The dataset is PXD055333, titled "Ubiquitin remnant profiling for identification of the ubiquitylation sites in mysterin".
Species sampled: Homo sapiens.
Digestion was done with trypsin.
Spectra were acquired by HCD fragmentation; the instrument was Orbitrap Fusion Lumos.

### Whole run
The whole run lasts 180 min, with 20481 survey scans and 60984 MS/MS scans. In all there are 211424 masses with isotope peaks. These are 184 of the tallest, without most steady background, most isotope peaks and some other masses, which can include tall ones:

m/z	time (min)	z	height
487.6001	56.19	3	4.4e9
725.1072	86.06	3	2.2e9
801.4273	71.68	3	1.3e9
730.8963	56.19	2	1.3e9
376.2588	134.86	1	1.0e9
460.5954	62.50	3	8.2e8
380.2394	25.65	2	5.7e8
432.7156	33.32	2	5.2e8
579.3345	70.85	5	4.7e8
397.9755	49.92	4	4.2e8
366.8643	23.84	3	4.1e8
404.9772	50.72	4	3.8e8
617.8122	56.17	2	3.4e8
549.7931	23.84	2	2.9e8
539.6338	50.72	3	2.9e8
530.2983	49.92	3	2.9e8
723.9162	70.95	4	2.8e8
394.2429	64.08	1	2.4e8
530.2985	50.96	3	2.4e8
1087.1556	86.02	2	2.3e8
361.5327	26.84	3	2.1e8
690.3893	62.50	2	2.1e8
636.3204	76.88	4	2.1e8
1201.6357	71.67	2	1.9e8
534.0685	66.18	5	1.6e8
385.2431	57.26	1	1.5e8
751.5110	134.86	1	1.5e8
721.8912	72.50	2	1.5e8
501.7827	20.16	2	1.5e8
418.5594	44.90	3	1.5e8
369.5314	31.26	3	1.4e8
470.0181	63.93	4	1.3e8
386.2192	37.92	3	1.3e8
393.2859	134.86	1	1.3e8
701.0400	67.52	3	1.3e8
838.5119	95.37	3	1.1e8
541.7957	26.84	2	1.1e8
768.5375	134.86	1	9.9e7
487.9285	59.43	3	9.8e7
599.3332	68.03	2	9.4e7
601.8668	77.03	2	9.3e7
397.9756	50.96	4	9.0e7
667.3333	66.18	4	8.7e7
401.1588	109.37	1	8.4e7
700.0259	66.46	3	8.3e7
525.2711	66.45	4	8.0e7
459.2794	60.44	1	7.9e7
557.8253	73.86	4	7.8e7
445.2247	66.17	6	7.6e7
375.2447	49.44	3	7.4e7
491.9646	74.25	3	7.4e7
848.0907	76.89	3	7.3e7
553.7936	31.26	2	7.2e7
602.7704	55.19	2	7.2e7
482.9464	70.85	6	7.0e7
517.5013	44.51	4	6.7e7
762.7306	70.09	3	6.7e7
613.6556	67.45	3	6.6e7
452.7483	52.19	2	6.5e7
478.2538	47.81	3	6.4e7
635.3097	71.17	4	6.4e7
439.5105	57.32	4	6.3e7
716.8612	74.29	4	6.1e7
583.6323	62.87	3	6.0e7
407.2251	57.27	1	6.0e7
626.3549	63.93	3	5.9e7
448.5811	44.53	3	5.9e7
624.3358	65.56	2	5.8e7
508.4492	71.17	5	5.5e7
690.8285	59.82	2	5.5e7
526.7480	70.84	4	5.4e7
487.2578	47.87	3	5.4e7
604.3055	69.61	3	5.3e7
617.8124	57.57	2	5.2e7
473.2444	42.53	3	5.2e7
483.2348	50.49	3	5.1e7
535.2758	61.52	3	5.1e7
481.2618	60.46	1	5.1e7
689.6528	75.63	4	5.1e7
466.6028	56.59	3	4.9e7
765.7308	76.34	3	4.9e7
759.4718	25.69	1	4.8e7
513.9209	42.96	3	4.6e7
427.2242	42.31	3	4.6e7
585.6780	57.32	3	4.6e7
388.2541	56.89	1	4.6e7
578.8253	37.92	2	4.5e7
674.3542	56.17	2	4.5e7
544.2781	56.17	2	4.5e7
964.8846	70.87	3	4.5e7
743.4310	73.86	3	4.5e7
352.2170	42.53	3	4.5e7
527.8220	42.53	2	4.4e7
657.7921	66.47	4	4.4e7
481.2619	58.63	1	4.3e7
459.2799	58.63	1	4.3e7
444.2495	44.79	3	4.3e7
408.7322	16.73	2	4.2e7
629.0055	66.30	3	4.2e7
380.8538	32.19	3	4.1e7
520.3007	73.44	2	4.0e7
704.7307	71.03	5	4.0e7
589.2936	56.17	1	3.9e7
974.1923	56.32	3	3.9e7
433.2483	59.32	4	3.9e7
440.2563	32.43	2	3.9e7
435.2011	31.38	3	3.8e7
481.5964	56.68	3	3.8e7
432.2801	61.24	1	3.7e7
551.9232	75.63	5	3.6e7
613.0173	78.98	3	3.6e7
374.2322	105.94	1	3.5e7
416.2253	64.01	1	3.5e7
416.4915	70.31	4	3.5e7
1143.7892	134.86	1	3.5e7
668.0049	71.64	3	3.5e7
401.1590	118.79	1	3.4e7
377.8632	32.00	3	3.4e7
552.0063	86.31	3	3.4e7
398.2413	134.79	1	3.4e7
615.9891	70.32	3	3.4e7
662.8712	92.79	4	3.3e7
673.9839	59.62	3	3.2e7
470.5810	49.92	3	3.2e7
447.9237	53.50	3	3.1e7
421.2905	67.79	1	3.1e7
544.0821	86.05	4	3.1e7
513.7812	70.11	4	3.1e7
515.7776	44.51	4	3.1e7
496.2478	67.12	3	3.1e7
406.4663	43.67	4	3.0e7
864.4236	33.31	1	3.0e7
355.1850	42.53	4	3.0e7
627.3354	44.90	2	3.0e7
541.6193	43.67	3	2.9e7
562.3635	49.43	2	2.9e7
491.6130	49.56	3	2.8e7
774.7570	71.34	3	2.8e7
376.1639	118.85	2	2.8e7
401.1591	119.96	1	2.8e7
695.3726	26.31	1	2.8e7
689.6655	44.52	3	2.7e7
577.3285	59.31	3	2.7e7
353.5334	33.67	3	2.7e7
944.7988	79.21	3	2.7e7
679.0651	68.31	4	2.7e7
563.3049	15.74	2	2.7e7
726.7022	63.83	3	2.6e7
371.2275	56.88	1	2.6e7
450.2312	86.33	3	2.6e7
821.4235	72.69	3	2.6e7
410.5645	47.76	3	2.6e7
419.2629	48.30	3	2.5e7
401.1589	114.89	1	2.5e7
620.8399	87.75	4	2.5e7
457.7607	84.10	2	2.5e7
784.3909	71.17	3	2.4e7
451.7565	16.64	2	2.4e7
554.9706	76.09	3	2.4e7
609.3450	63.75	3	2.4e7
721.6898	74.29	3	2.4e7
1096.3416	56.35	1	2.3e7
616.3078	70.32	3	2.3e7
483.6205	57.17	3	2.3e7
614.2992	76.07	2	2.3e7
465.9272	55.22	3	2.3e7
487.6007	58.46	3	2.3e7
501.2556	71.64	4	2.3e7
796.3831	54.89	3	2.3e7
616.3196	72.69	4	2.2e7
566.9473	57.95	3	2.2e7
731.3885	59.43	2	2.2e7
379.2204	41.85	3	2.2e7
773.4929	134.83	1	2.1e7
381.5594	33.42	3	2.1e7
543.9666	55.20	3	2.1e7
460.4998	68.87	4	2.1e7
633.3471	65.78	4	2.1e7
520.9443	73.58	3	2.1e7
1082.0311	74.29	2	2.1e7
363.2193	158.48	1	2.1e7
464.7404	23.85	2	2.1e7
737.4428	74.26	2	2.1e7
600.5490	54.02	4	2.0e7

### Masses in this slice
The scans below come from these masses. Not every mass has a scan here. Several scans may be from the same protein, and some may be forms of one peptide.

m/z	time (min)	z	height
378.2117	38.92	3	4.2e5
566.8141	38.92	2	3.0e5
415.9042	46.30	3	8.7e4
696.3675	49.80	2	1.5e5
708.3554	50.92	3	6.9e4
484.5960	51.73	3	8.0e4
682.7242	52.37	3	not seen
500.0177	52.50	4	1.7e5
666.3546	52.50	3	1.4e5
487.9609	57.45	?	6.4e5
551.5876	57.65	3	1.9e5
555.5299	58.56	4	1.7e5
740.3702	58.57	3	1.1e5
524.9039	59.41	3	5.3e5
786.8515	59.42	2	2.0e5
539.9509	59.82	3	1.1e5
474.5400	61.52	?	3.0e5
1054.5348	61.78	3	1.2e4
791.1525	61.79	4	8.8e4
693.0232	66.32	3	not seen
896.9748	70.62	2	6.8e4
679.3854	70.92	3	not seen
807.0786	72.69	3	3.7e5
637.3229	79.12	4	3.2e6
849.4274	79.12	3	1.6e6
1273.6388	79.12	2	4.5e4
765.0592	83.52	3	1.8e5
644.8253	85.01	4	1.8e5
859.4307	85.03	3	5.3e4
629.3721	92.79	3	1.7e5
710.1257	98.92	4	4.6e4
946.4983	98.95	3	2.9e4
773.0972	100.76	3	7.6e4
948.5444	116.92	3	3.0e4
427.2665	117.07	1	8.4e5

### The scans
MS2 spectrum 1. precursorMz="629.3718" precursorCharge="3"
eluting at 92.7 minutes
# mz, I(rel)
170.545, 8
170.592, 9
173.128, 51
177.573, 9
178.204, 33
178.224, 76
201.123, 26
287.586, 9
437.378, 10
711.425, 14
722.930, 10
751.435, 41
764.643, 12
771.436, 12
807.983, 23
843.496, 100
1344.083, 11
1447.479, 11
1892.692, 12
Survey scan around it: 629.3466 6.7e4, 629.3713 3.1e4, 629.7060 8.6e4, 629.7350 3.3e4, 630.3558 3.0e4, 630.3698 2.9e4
Peak assignments: y(14)²⁺ at 843.496, a(2) at 173.128, y(12)²⁺ at 751.435, b(2) at 201.123, y(13)²⁺ at 807.983, y(5) at 711.425, y(11)²⁺ at 722.930
Likeliest peptide: TVALGHRLDIVFYLLR (fairly high)
Source protein: 26S proteasome non-ATPase regulatory subunit 6 (PSMD6, Q15008)

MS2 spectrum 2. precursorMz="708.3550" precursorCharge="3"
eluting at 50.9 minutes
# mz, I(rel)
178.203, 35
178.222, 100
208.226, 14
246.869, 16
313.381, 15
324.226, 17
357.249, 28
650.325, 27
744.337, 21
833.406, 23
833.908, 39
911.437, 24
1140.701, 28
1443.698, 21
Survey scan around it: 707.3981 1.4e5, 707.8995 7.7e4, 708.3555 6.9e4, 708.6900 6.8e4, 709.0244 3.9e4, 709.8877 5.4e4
Peak assignments: y(13)²⁺ isotope at 833.908, y(5) at 650.325, y(15)²⁺ at 911.437, y(13)²⁺ at 833.406
Likeliest peptide: TTVGVDGSLYK[+114.0429]THPQYSR (low)
Source protein: Hexokinase-1 (HK1, P19367), if the peptide is right

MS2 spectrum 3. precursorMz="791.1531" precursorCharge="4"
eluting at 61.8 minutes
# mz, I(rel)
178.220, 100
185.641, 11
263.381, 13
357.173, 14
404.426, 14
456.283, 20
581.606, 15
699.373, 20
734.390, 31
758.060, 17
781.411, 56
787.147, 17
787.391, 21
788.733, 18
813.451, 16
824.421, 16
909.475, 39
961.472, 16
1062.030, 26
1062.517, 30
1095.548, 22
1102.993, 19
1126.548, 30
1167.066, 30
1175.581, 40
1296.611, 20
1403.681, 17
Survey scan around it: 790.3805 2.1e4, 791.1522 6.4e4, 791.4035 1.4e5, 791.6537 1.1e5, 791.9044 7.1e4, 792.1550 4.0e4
Peak assignments: y(6) at 781.411, y(18)²⁺ at 1175.581, y(7) at 909.475, y(18)-NH3²⁺ at 1167.066, y(8) at 1095.548, b(4) at 456.283, b(6) at 699.373
Likeliest peptide: IDKVNEIVETNRPDSK[+114.0429]NWQYQETIK (fairly high)
Source protein: 26S proteasome non-ATPase regulatory subunit 6 (PSMD6, Q15008)

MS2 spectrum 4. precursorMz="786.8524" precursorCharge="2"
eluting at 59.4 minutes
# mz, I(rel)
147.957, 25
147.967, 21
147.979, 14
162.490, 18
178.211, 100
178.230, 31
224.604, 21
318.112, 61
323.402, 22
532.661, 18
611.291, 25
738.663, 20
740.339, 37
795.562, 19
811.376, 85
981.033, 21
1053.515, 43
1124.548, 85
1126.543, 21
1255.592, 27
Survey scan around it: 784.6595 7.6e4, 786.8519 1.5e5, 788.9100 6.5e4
Peak assignments: y(8) at 1124.548, y(6) at 811.376, b(3) at 318.112, y(7) at 1053.515, y(5) at 740.339, y(9) at 1255.592, y(4) at 611.291
Likeliest peptide: DAMMAK[+114.0429]AEYLC[+57.0215]R (high)
Source protein: 26S proteasome non-ATPase regulatory subunit 6 (PSMD6, Q15008)

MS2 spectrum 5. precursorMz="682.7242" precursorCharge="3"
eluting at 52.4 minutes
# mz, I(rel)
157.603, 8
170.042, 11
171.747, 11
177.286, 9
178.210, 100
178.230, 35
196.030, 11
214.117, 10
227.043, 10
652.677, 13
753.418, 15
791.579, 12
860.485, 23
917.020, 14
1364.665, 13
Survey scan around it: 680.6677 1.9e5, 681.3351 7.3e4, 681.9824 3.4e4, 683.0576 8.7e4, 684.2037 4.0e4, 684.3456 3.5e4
Peak assignments: y(15)²⁺ at 860.485, y(13)²⁺ at 753.418, y(16)²⁺ at 917.020, b(2) at 214.117
Likeliest peptide: VNLTIARPGK[+114.0429]PQPGNTIR (low)
Source protein: Ligand of Numb protein X 2 (LNX2, Q8N448), if the peptide is right

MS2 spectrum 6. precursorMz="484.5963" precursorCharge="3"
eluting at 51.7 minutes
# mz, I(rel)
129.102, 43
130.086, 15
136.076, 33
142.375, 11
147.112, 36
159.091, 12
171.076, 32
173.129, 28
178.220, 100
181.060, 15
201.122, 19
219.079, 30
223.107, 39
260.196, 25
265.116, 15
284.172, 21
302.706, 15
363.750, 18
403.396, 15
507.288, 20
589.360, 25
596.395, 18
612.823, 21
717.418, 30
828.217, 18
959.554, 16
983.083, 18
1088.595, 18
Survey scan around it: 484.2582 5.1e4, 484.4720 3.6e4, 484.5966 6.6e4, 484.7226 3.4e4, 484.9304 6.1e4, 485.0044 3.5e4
Peak assignments: y(1)-H2O at 129.102, y(1) at 147.112, Y immonium at 136.076, y(6) at 717.418, a(2) at 173.129, y(2) at 260.196, y(5) at 589.360, b(2) at 201.122, y(8) at 1088.595, y(7) at 959.554, y(1)-NH3 at 130.086
Likeliest peptide: LSYEK[+114.0429]QDTLLK (high)
Source protein: Dolichyl-diphosphooligosaccharide--protein glycosyltransferase subunit STT3A (STT3A, P46977)

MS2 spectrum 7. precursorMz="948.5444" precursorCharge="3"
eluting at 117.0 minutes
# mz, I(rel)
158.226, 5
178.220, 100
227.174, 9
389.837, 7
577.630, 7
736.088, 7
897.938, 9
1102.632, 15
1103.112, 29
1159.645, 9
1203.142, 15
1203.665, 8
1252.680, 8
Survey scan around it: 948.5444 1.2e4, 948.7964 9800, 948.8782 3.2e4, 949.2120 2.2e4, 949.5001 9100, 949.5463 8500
Peak assignments: y(19)²⁺ at 1102.632, y(21)²⁺ at 1203.142, y(20)²⁺ at 1159.645, b(2) at 227.174, y(22)²⁺ at 1252.680
Likeliest peptide: LLIVSNPVDILTYVAWKISGFPKNR (low)
Source protein: L-lactate dehydrogenase A chain (LDHA, P00338), if the peptide is right

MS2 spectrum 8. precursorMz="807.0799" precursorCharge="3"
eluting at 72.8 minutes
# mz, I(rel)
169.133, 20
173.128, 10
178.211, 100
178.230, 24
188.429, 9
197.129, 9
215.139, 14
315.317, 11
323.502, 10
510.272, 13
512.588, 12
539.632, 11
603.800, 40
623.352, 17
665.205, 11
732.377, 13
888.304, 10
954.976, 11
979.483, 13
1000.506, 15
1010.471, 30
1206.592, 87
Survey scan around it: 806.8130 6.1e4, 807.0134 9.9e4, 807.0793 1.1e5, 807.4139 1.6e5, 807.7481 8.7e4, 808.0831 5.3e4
Peak assignments: y(10) at 1206.592, y(10)²⁺ at 603.800, y(8) at 1010.471, a(2) at 215.139, y(6) at 732.377
Likeliest peptide: EITEGK[+114.0429]TVQIPVYDFVSHSR (low)
Source protein: Uridine-cytidine kinase 2 (UCK2, Q9BZX2), if the peptide is right

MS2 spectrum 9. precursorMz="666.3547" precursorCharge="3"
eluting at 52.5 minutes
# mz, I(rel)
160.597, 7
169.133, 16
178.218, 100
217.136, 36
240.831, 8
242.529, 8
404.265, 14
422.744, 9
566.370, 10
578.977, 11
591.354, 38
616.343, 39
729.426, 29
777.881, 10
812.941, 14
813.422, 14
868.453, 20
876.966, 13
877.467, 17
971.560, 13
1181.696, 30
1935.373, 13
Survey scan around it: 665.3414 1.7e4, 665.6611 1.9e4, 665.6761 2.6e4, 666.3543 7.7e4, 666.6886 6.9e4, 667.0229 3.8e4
Peak assignments: y(5) at 616.343, y(9)²⁺ at 591.354, a(2) at 217.136, y(9) at 1181.696, y(6) at 729.426, y(14)-NH3²⁺ at 868.453, y(14)²⁺ isotope at 877.467, y(3) at 404.265, y(13)²⁺ at 812.941, y(14)²⁺ at 876.966, y(7) at 971.560, int. PLK[+114.0429]L at 566.370
Likeliest peptide: IMQEEGQPLK[+114.0429]LPDTKR (fairly high)
Source protein: PAT complex subunit CCDC47 (CCDC47, Q96A33)

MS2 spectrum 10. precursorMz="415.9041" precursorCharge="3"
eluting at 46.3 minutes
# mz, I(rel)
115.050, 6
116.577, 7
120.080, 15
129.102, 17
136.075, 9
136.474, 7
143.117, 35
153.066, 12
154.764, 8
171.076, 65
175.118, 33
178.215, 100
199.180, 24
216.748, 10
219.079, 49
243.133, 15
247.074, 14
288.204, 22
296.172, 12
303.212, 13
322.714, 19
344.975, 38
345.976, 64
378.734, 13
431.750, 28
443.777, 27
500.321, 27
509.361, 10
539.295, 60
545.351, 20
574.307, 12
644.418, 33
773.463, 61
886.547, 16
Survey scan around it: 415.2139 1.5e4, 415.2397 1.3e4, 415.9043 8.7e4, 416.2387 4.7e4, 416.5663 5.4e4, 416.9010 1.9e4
Peak assignments: y(5) at 773.463, a(2) at 219.079, y(1) at 175.118, y(4) at 644.418, y(7)²⁺ at 500.321, y(6)²⁺ at 443.777, y(3) at 545.351, y(4)²⁺ at 322.714, y(6) at 886.547, b(2) at 247.074, y(2) at 303.212
Likeliest peptide: DMLLEVK[+114.0429]KR (fairly high)
Source protein: Hexokinase-1 (HK1, P19367)

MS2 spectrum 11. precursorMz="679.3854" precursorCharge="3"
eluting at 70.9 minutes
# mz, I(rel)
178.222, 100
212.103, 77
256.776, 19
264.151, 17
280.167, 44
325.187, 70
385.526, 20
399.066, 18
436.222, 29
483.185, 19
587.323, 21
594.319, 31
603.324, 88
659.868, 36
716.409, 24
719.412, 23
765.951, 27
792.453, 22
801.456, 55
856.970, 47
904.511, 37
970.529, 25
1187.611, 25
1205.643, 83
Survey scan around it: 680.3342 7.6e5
Peak assignments: b(10)²⁺ at 603.324, b(10) at 1205.643, b(11)²⁺ at 659.868, b(10)-H2O²⁺ at 594.319, b(10)-H2O at 1187.611, b(12)²⁺ at 716.409, y(4)-H2O at 587.323
Likeliest peptide: TFKQRYPGQVILK[+114.0429]STR (low)
Source protein: Junction-mediating and -regulatory protein (JMY, Q8N9B5), if the peptide is right

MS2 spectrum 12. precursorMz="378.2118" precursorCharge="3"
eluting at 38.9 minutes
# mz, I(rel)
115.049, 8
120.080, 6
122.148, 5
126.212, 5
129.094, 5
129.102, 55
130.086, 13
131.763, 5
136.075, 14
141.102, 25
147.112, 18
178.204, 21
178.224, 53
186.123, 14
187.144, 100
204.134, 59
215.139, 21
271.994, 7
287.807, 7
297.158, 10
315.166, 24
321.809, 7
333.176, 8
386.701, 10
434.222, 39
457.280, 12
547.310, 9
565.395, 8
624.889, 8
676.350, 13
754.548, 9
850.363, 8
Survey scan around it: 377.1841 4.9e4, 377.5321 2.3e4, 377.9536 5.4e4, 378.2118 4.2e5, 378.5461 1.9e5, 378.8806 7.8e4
Peak assignments: a(2) at 187.144, y(2) at 204.134, y(1)-H2O at 129.102, y(4) at 434.222, y(3)-H2O at 315.166, b(2) at 215.139, y(1) at 147.112, y(2)-H2O at 186.123, y(6) at 676.350, y(1)-NH3 at 130.086, b(3) at 457.280, y(5) at 547.310, y(3) at 333.176
Likeliest peptide: TLK[+114.0429]EITEGK (high)
Source protein: Uridine-cytidine kinase 2 (UCK2, Q9BZX2)

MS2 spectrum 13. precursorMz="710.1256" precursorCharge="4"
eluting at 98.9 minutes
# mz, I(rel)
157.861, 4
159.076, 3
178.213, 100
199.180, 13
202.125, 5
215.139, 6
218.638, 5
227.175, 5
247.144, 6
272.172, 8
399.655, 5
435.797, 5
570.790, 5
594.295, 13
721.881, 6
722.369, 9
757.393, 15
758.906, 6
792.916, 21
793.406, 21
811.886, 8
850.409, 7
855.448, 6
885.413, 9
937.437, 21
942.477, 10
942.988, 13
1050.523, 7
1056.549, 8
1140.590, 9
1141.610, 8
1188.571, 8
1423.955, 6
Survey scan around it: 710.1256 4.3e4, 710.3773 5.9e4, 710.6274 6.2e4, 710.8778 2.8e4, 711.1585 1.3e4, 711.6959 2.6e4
Peak assignments: y(9) at 937.437, y(16)²⁺ at 792.916, y(15)²⁺ at 757.393, a(2) at 199.180, y(11)²⁺ at 594.295, y(19)²⁺ at 942.477, b(10) at 1140.590, y(2) at 272.172, y(10) at 1050.523, y(8) at 850.409, b(2) at 227.175
Likeliest peptide: LIEEK[+114.0429]GAVDALAAALAHISGASSFEPR (fairly high)
Source protein: ATP-dependent RNA helicase DDX50 (DDX50, Q9BQ39)

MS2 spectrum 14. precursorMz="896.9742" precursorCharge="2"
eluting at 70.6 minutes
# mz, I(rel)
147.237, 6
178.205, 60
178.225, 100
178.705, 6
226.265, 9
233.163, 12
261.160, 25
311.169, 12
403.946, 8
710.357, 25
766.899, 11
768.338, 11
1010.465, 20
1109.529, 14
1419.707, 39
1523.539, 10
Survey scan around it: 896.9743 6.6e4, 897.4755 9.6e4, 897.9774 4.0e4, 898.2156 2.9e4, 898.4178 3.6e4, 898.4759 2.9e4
Peak assignments: y(11) at 1419.707, y(11)²⁺ at 710.357, b(2) at 261.160, y(7) at 1010.465, a(2) at 233.163, int. PNV at 311.169, y(6) at 768.338, y(12)²⁺ at 766.899
Likeliest peptide: FIIPNVVK[+114.0429]YSPNC[+57.0215]K (fairly high)
Source protein: L-lactate dehydrogenase A chain (LDHA, P00338)

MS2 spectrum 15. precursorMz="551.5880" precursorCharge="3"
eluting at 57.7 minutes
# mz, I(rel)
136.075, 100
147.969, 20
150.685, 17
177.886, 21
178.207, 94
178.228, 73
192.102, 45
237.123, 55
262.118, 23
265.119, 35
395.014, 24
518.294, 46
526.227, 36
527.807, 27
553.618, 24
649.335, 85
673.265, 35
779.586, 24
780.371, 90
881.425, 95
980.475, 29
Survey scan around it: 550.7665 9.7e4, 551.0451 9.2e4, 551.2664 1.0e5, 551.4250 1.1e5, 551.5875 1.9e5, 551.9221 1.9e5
Peak assignments: Y immonium at 136.075, y(6) at 881.425, y(5) at 780.371, y(4) at 649.335, a(2) at 237.123, y(3) at 518.294, b(4) at 526.227, b(5) at 673.265, b(2) at 265.119, int. FN at 262.118
Likeliest peptide: YTFNM[+15.9949]VTMMK[+114.0429]EK (high)
Source protein: Ubiquitin carboxyl-terminal hydrolase 34 (USP34, Q70CQ2)

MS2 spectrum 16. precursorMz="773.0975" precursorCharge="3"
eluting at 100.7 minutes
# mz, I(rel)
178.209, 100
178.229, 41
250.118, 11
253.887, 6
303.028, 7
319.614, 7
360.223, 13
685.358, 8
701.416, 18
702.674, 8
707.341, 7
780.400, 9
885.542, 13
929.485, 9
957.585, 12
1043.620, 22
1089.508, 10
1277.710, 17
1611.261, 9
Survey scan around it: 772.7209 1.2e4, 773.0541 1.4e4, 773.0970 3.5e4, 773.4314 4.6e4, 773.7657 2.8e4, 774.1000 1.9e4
Peak assignments: y(11) at 1043.620, y(7) at 701.416, y(13) at 1277.710, y(4) at 360.223, y(9) at 885.542, b(7) at 685.358
Likeliest peptide: LGLQASDIK[+114.0429]SFSALAELVAAAK (fairly high)
Source protein: Conserved oligomeric Golgi complex subunit 2 (COG2, Q14746)

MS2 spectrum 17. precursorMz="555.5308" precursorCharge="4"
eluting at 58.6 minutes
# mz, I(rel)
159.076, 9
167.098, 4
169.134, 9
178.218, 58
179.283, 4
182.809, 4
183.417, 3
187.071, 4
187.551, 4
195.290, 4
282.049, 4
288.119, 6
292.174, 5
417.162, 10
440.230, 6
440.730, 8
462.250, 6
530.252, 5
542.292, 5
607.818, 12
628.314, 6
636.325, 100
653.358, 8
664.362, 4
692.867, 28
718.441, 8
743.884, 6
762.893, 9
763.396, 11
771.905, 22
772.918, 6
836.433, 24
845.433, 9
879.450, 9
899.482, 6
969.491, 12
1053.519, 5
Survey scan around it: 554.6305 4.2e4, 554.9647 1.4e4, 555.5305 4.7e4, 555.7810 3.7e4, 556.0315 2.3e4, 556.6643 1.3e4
Peak assignments: y(10)²⁺ at 636.325, y(11)²⁺ at 692.867, y(14)-H2O²⁺ at 836.433, y(13)²⁺ at 771.905, y(9)²⁺ at 607.818, y(13)-NH3²⁺ at 763.396, b(4) at 417.162, y(14)²⁺ at 845.433, b(2) at 159.076, y(13)-H2O²⁺ at 762.893, y(4)-NH3 at 628.314, b(3) at 288.119, y(11)³⁺ at 462.250, b(5) at 530.252, y(8)²⁺ at 542.292, int. GE at 187.071
Likeliest peptide: TGEEIFGTIGMRPNAK[+114.0429]NNR (high)
Source protein: Protein arginine N-methyltransferase 1 (PRMT1, Q99873)

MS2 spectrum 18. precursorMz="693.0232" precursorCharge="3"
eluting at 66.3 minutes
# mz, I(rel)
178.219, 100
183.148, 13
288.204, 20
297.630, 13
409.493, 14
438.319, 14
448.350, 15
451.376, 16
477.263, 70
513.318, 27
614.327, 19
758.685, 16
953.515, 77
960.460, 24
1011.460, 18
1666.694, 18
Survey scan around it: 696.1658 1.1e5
Peak assignments: y(7) at 953.515, y(7)²⁺ at 477.263, y(2) at 288.204, y(5) at 614.327, b(9) at 1011.460, a(2) at 183.148
Likeliest peptide: PLENLEEEGLPK[+114.0429]NPDLR (fairly high)
Source protein: 26S proteasome non-ATPase regulatory subunit 6 (PSMD6, Q15008)

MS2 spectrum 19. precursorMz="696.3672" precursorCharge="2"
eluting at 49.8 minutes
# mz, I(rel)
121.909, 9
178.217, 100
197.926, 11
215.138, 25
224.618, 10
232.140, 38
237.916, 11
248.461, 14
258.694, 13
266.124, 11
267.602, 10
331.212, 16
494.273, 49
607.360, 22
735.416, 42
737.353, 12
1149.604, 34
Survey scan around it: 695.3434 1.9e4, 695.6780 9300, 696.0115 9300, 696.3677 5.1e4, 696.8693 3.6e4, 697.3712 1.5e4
Peak assignments: y(4) at 494.273, y(7) at 735.416, y(5) at 607.360
Likeliest peptide: IGDK[+114.0429]EGALTAFR (fairly high)
Source protein: 26S proteasome non-ATPase regulatory subunit 6 (PSMD6, Q15008)

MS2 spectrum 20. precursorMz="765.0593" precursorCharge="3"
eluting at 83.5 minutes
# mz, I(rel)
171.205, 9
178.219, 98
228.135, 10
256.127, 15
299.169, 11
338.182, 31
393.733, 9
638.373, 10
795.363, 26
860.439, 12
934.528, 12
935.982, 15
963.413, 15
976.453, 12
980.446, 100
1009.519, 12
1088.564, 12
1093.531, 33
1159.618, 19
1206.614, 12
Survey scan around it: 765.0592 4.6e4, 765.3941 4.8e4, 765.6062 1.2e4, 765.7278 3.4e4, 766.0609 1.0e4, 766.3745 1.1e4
Peak assignments: y(8) at 980.446, y(9) at 1093.531, y(2) at 338.182, y(6) at 795.363, y(8)-NH3 at 963.413, b(3)-H2O at 256.127, y(10) at 1206.614, b(7) at 860.439, int. VQ at 228.135
Likeliest peptide: SSVC[+57.0215]AK[+114.0429]IVQLLGQNEVDYR (fairly high)
Source protein: Uridine-cytidine kinase 2 (UCK2, Q9BZX2)

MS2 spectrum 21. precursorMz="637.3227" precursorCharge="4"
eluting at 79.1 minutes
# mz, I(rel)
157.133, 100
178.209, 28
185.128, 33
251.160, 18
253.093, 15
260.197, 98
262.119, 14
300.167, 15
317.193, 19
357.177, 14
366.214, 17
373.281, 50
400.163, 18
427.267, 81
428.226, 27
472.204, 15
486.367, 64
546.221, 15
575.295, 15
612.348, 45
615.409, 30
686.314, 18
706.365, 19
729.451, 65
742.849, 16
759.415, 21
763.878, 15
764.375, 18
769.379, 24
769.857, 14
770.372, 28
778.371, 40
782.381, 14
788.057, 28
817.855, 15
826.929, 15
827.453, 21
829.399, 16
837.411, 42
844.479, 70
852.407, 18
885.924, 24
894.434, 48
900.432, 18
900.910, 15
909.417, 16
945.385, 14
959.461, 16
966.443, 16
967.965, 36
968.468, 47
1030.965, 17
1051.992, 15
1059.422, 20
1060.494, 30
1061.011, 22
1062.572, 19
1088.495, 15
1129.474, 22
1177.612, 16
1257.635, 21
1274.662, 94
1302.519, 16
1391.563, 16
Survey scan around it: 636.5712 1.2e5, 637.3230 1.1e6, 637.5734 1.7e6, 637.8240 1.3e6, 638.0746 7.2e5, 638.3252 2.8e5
Peak assignments: a(2) at 157.133, y(2) at 260.197, y(11) at 1274.662, b(3) at 427.267, y(7) at 844.479, y(6) at 729.451, y(4) at 486.367, y(3) at 373.281, y(15)²⁺ at 894.434, y(16)²⁺ isotope at 968.468, b(5) at 612.348, y(14)²⁺ at 837.411, b(13)²⁺ at 778.371, y(16)²⁺ at 967.965, b(2) at 185.128, y(5) at 615.409, y(19)³⁺ at 788.057, b(7)-H2O²⁺ at 428.226, y(15)-NH3²⁺ at 885.924, b(6) at 759.415, y(11)-NH3 at 1257.635, y(7)-NH3 at 827.453, y(12)²⁺ at 706.365, int. FDH at 400.163, y(13)²⁺ isotope at 764.375, b(17)²⁺ at 1030.965, y(10) at 1177.612, b(15)²⁺ at 909.417, b(16)²⁺ at 966.443, b(12)²⁺ at 742.849, y(16)-NH3²⁺ at 959.461, int. K[+114.0429]G at 300.167, int. K[+114.0429]GQF at 575.295, int. DH at 253.093, int. DNEL at 472.204, y(18)-NH3²⁺ at 1051.992, int. PDAFD at 546.221, y(13)²⁺ at 763.878, b(15)-NH3²⁺ at 900.910, int. FN at 262.119, b(13)-NH3²⁺ at 769.857, int. NEL at 357.177
Likeliest peptide: ALK[+114.0429]GQFNFDHPDAFDNELILK (high)
Source protein: Uridine-cytidine kinase 2 (UCK2, Q9BZX2)

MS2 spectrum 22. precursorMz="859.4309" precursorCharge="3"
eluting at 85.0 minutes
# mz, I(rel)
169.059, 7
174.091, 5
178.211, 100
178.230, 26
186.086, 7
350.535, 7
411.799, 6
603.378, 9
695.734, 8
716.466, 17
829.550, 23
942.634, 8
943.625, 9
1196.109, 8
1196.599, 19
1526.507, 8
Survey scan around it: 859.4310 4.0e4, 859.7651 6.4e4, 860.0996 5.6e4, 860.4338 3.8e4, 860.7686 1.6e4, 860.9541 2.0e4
Peak assignments: y(6) at 829.550, y(5) at 716.466, y(4) at 603.378, y(19)²⁺ at 1196.109, y(7) at 942.634, b(2)-NH3 at 169.059, b(2) at 186.086
Likeliest peptide: GQFNFDHPDAFDNELILK[+114.0429]TLK (fairly high)
Source protein: Uridine-cytidine kinase 2 (UCK2, Q9BZX2)

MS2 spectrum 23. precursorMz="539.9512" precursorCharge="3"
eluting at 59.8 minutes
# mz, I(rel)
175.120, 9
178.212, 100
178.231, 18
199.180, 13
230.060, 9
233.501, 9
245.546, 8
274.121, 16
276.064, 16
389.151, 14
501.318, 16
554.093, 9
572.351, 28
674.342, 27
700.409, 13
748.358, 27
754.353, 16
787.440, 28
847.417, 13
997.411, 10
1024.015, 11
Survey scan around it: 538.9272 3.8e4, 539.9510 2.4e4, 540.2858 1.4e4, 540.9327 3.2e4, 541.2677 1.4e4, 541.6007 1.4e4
Peak assignments: y(7) at 787.440, y(5) at 572.351, y(4) at 501.318, b(2) at 276.064, b(3) at 389.151, y(6) at 700.409, y(1) at 175.120
Likeliest peptide: C[+57.0215]DLLSK[+114.0429]SQALNVR (high)
Source protein: AP-4 complex subunit mu-1 (AP4M1, O00189)

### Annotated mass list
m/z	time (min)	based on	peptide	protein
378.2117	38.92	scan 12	TLK[+114.0429]EITEGK	UCK2
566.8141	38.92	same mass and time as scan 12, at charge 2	TLK[+114.0429]EITEGK	UCK2
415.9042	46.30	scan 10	DMLLEVK[+114.0429]KR	HK1
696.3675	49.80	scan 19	IGDK[+114.0429]EGALTAFR	PSMD6
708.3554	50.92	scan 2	TTVGVDGSLYK[+114.0429]THPQYSR (uncertain)	HK1, if the peptide is right
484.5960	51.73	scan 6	LSYEK[+114.0429]QDTLLK	STT3A
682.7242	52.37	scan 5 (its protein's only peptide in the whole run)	VNLTIARPGK[+114.0429]PQPGNTIR (uncertain)	LNX2, if the peptide is right (rests on one peptide)
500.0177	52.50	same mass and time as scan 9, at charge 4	IMQEEGQPLK[+114.0429]LPDTKR	CCDC47
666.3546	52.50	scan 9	IMQEEGQPLK[+114.0429]LPDTKR	CCDC47
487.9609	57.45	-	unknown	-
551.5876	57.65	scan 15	YTFNM[+15.9949]VTMMK[+114.0429]EK	USP34
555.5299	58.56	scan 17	TGEEIFGTIGMRPNAK[+114.0429]NNR	PRMT1
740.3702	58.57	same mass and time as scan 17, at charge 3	TGEEIFGTIGMRPNAK[+114.0429]NNR	PRMT1
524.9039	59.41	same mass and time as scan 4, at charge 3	DAMMAK[+114.0429]AEYLC[+57.0215]R	PSMD6
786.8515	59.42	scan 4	DAMMAK[+114.0429]AEYLC[+57.0215]R	PSMD6
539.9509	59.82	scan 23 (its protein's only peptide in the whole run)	C[+57.0215]DLLSK[+114.0429]SQALNVR	AP4M1 (rests on one peptide)
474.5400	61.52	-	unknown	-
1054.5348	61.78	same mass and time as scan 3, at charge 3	IDKVNEIVETNRPDSK[+114.0429]NWQYQETIK	PSMD6
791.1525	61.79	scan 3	IDKVNEIVETNRPDSK[+114.0429]NWQYQETIK	PSMD6
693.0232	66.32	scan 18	PLENLEEEGLPK[+114.0429]NPDLR	PSMD6
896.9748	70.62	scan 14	FIIPNVVK[+114.0429]YSPNC[+57.0215]K	LDHA
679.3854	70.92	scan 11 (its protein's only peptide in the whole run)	TFKQRYPGQVILK[+114.0429]STR (uncertain)	JMY, if the peptide is right (rests on one peptide)
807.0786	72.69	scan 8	EITEGK[+114.0429]TVQIPVYDFVSHSR (uncertain)	UCK2, if the peptide is right
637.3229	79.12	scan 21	ALK[+114.0429]GQFNFDHPDAFDNELILK	UCK2
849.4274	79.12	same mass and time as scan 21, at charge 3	ALK[+114.0429]GQFNFDHPDAFDNELILK	UCK2
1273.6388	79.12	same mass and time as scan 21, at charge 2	ALK[+114.0429]GQFNFDHPDAFDNELILK	UCK2
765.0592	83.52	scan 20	SSVC[+57.0215]AK[+114.0429]IVQLLGQNEVDYR	UCK2
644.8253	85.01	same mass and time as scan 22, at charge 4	GQFNFDHPDAFDNELILK[+114.0429]TLK	UCK2
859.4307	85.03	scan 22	GQFNFDHPDAFDNELILK[+114.0429]TLK	UCK2
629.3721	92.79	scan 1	TVALGHRLDIVFYLLR	PSMD6
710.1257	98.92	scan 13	LIEEK[+114.0429]GAVDALAAALAHISGASSFEPR	DDX50
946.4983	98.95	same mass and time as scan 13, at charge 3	LIEEK[+114.0429]GAVDALAAALAHISGASSFEPR	DDX50
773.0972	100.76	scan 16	LGLQASDIK[+114.0429]SFSALAELVAAAK	COG2
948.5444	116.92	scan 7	LLIVSNPVDILTYVAWKISGFPKNR (uncertain)	LDHA, if the peptide is right
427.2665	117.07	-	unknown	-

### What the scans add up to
- Scans 1, 3, 4, 18 and 19: 5 peptides of 26S proteasome non-ATPase regulatory subunit 6 (PSMD6, Q15008). These scans cover residues 2-18, 102-125, 131-146 and 347-371 of its 389 residues.
- Scans 12, 20, 21 and 22: 4 peptides of Uridine-cytidine kinase 2 (UCK2, Q9BZX2). These scans cover residues 34-52 and 76-105 of its 261 residues. Scan 8 may belong here too.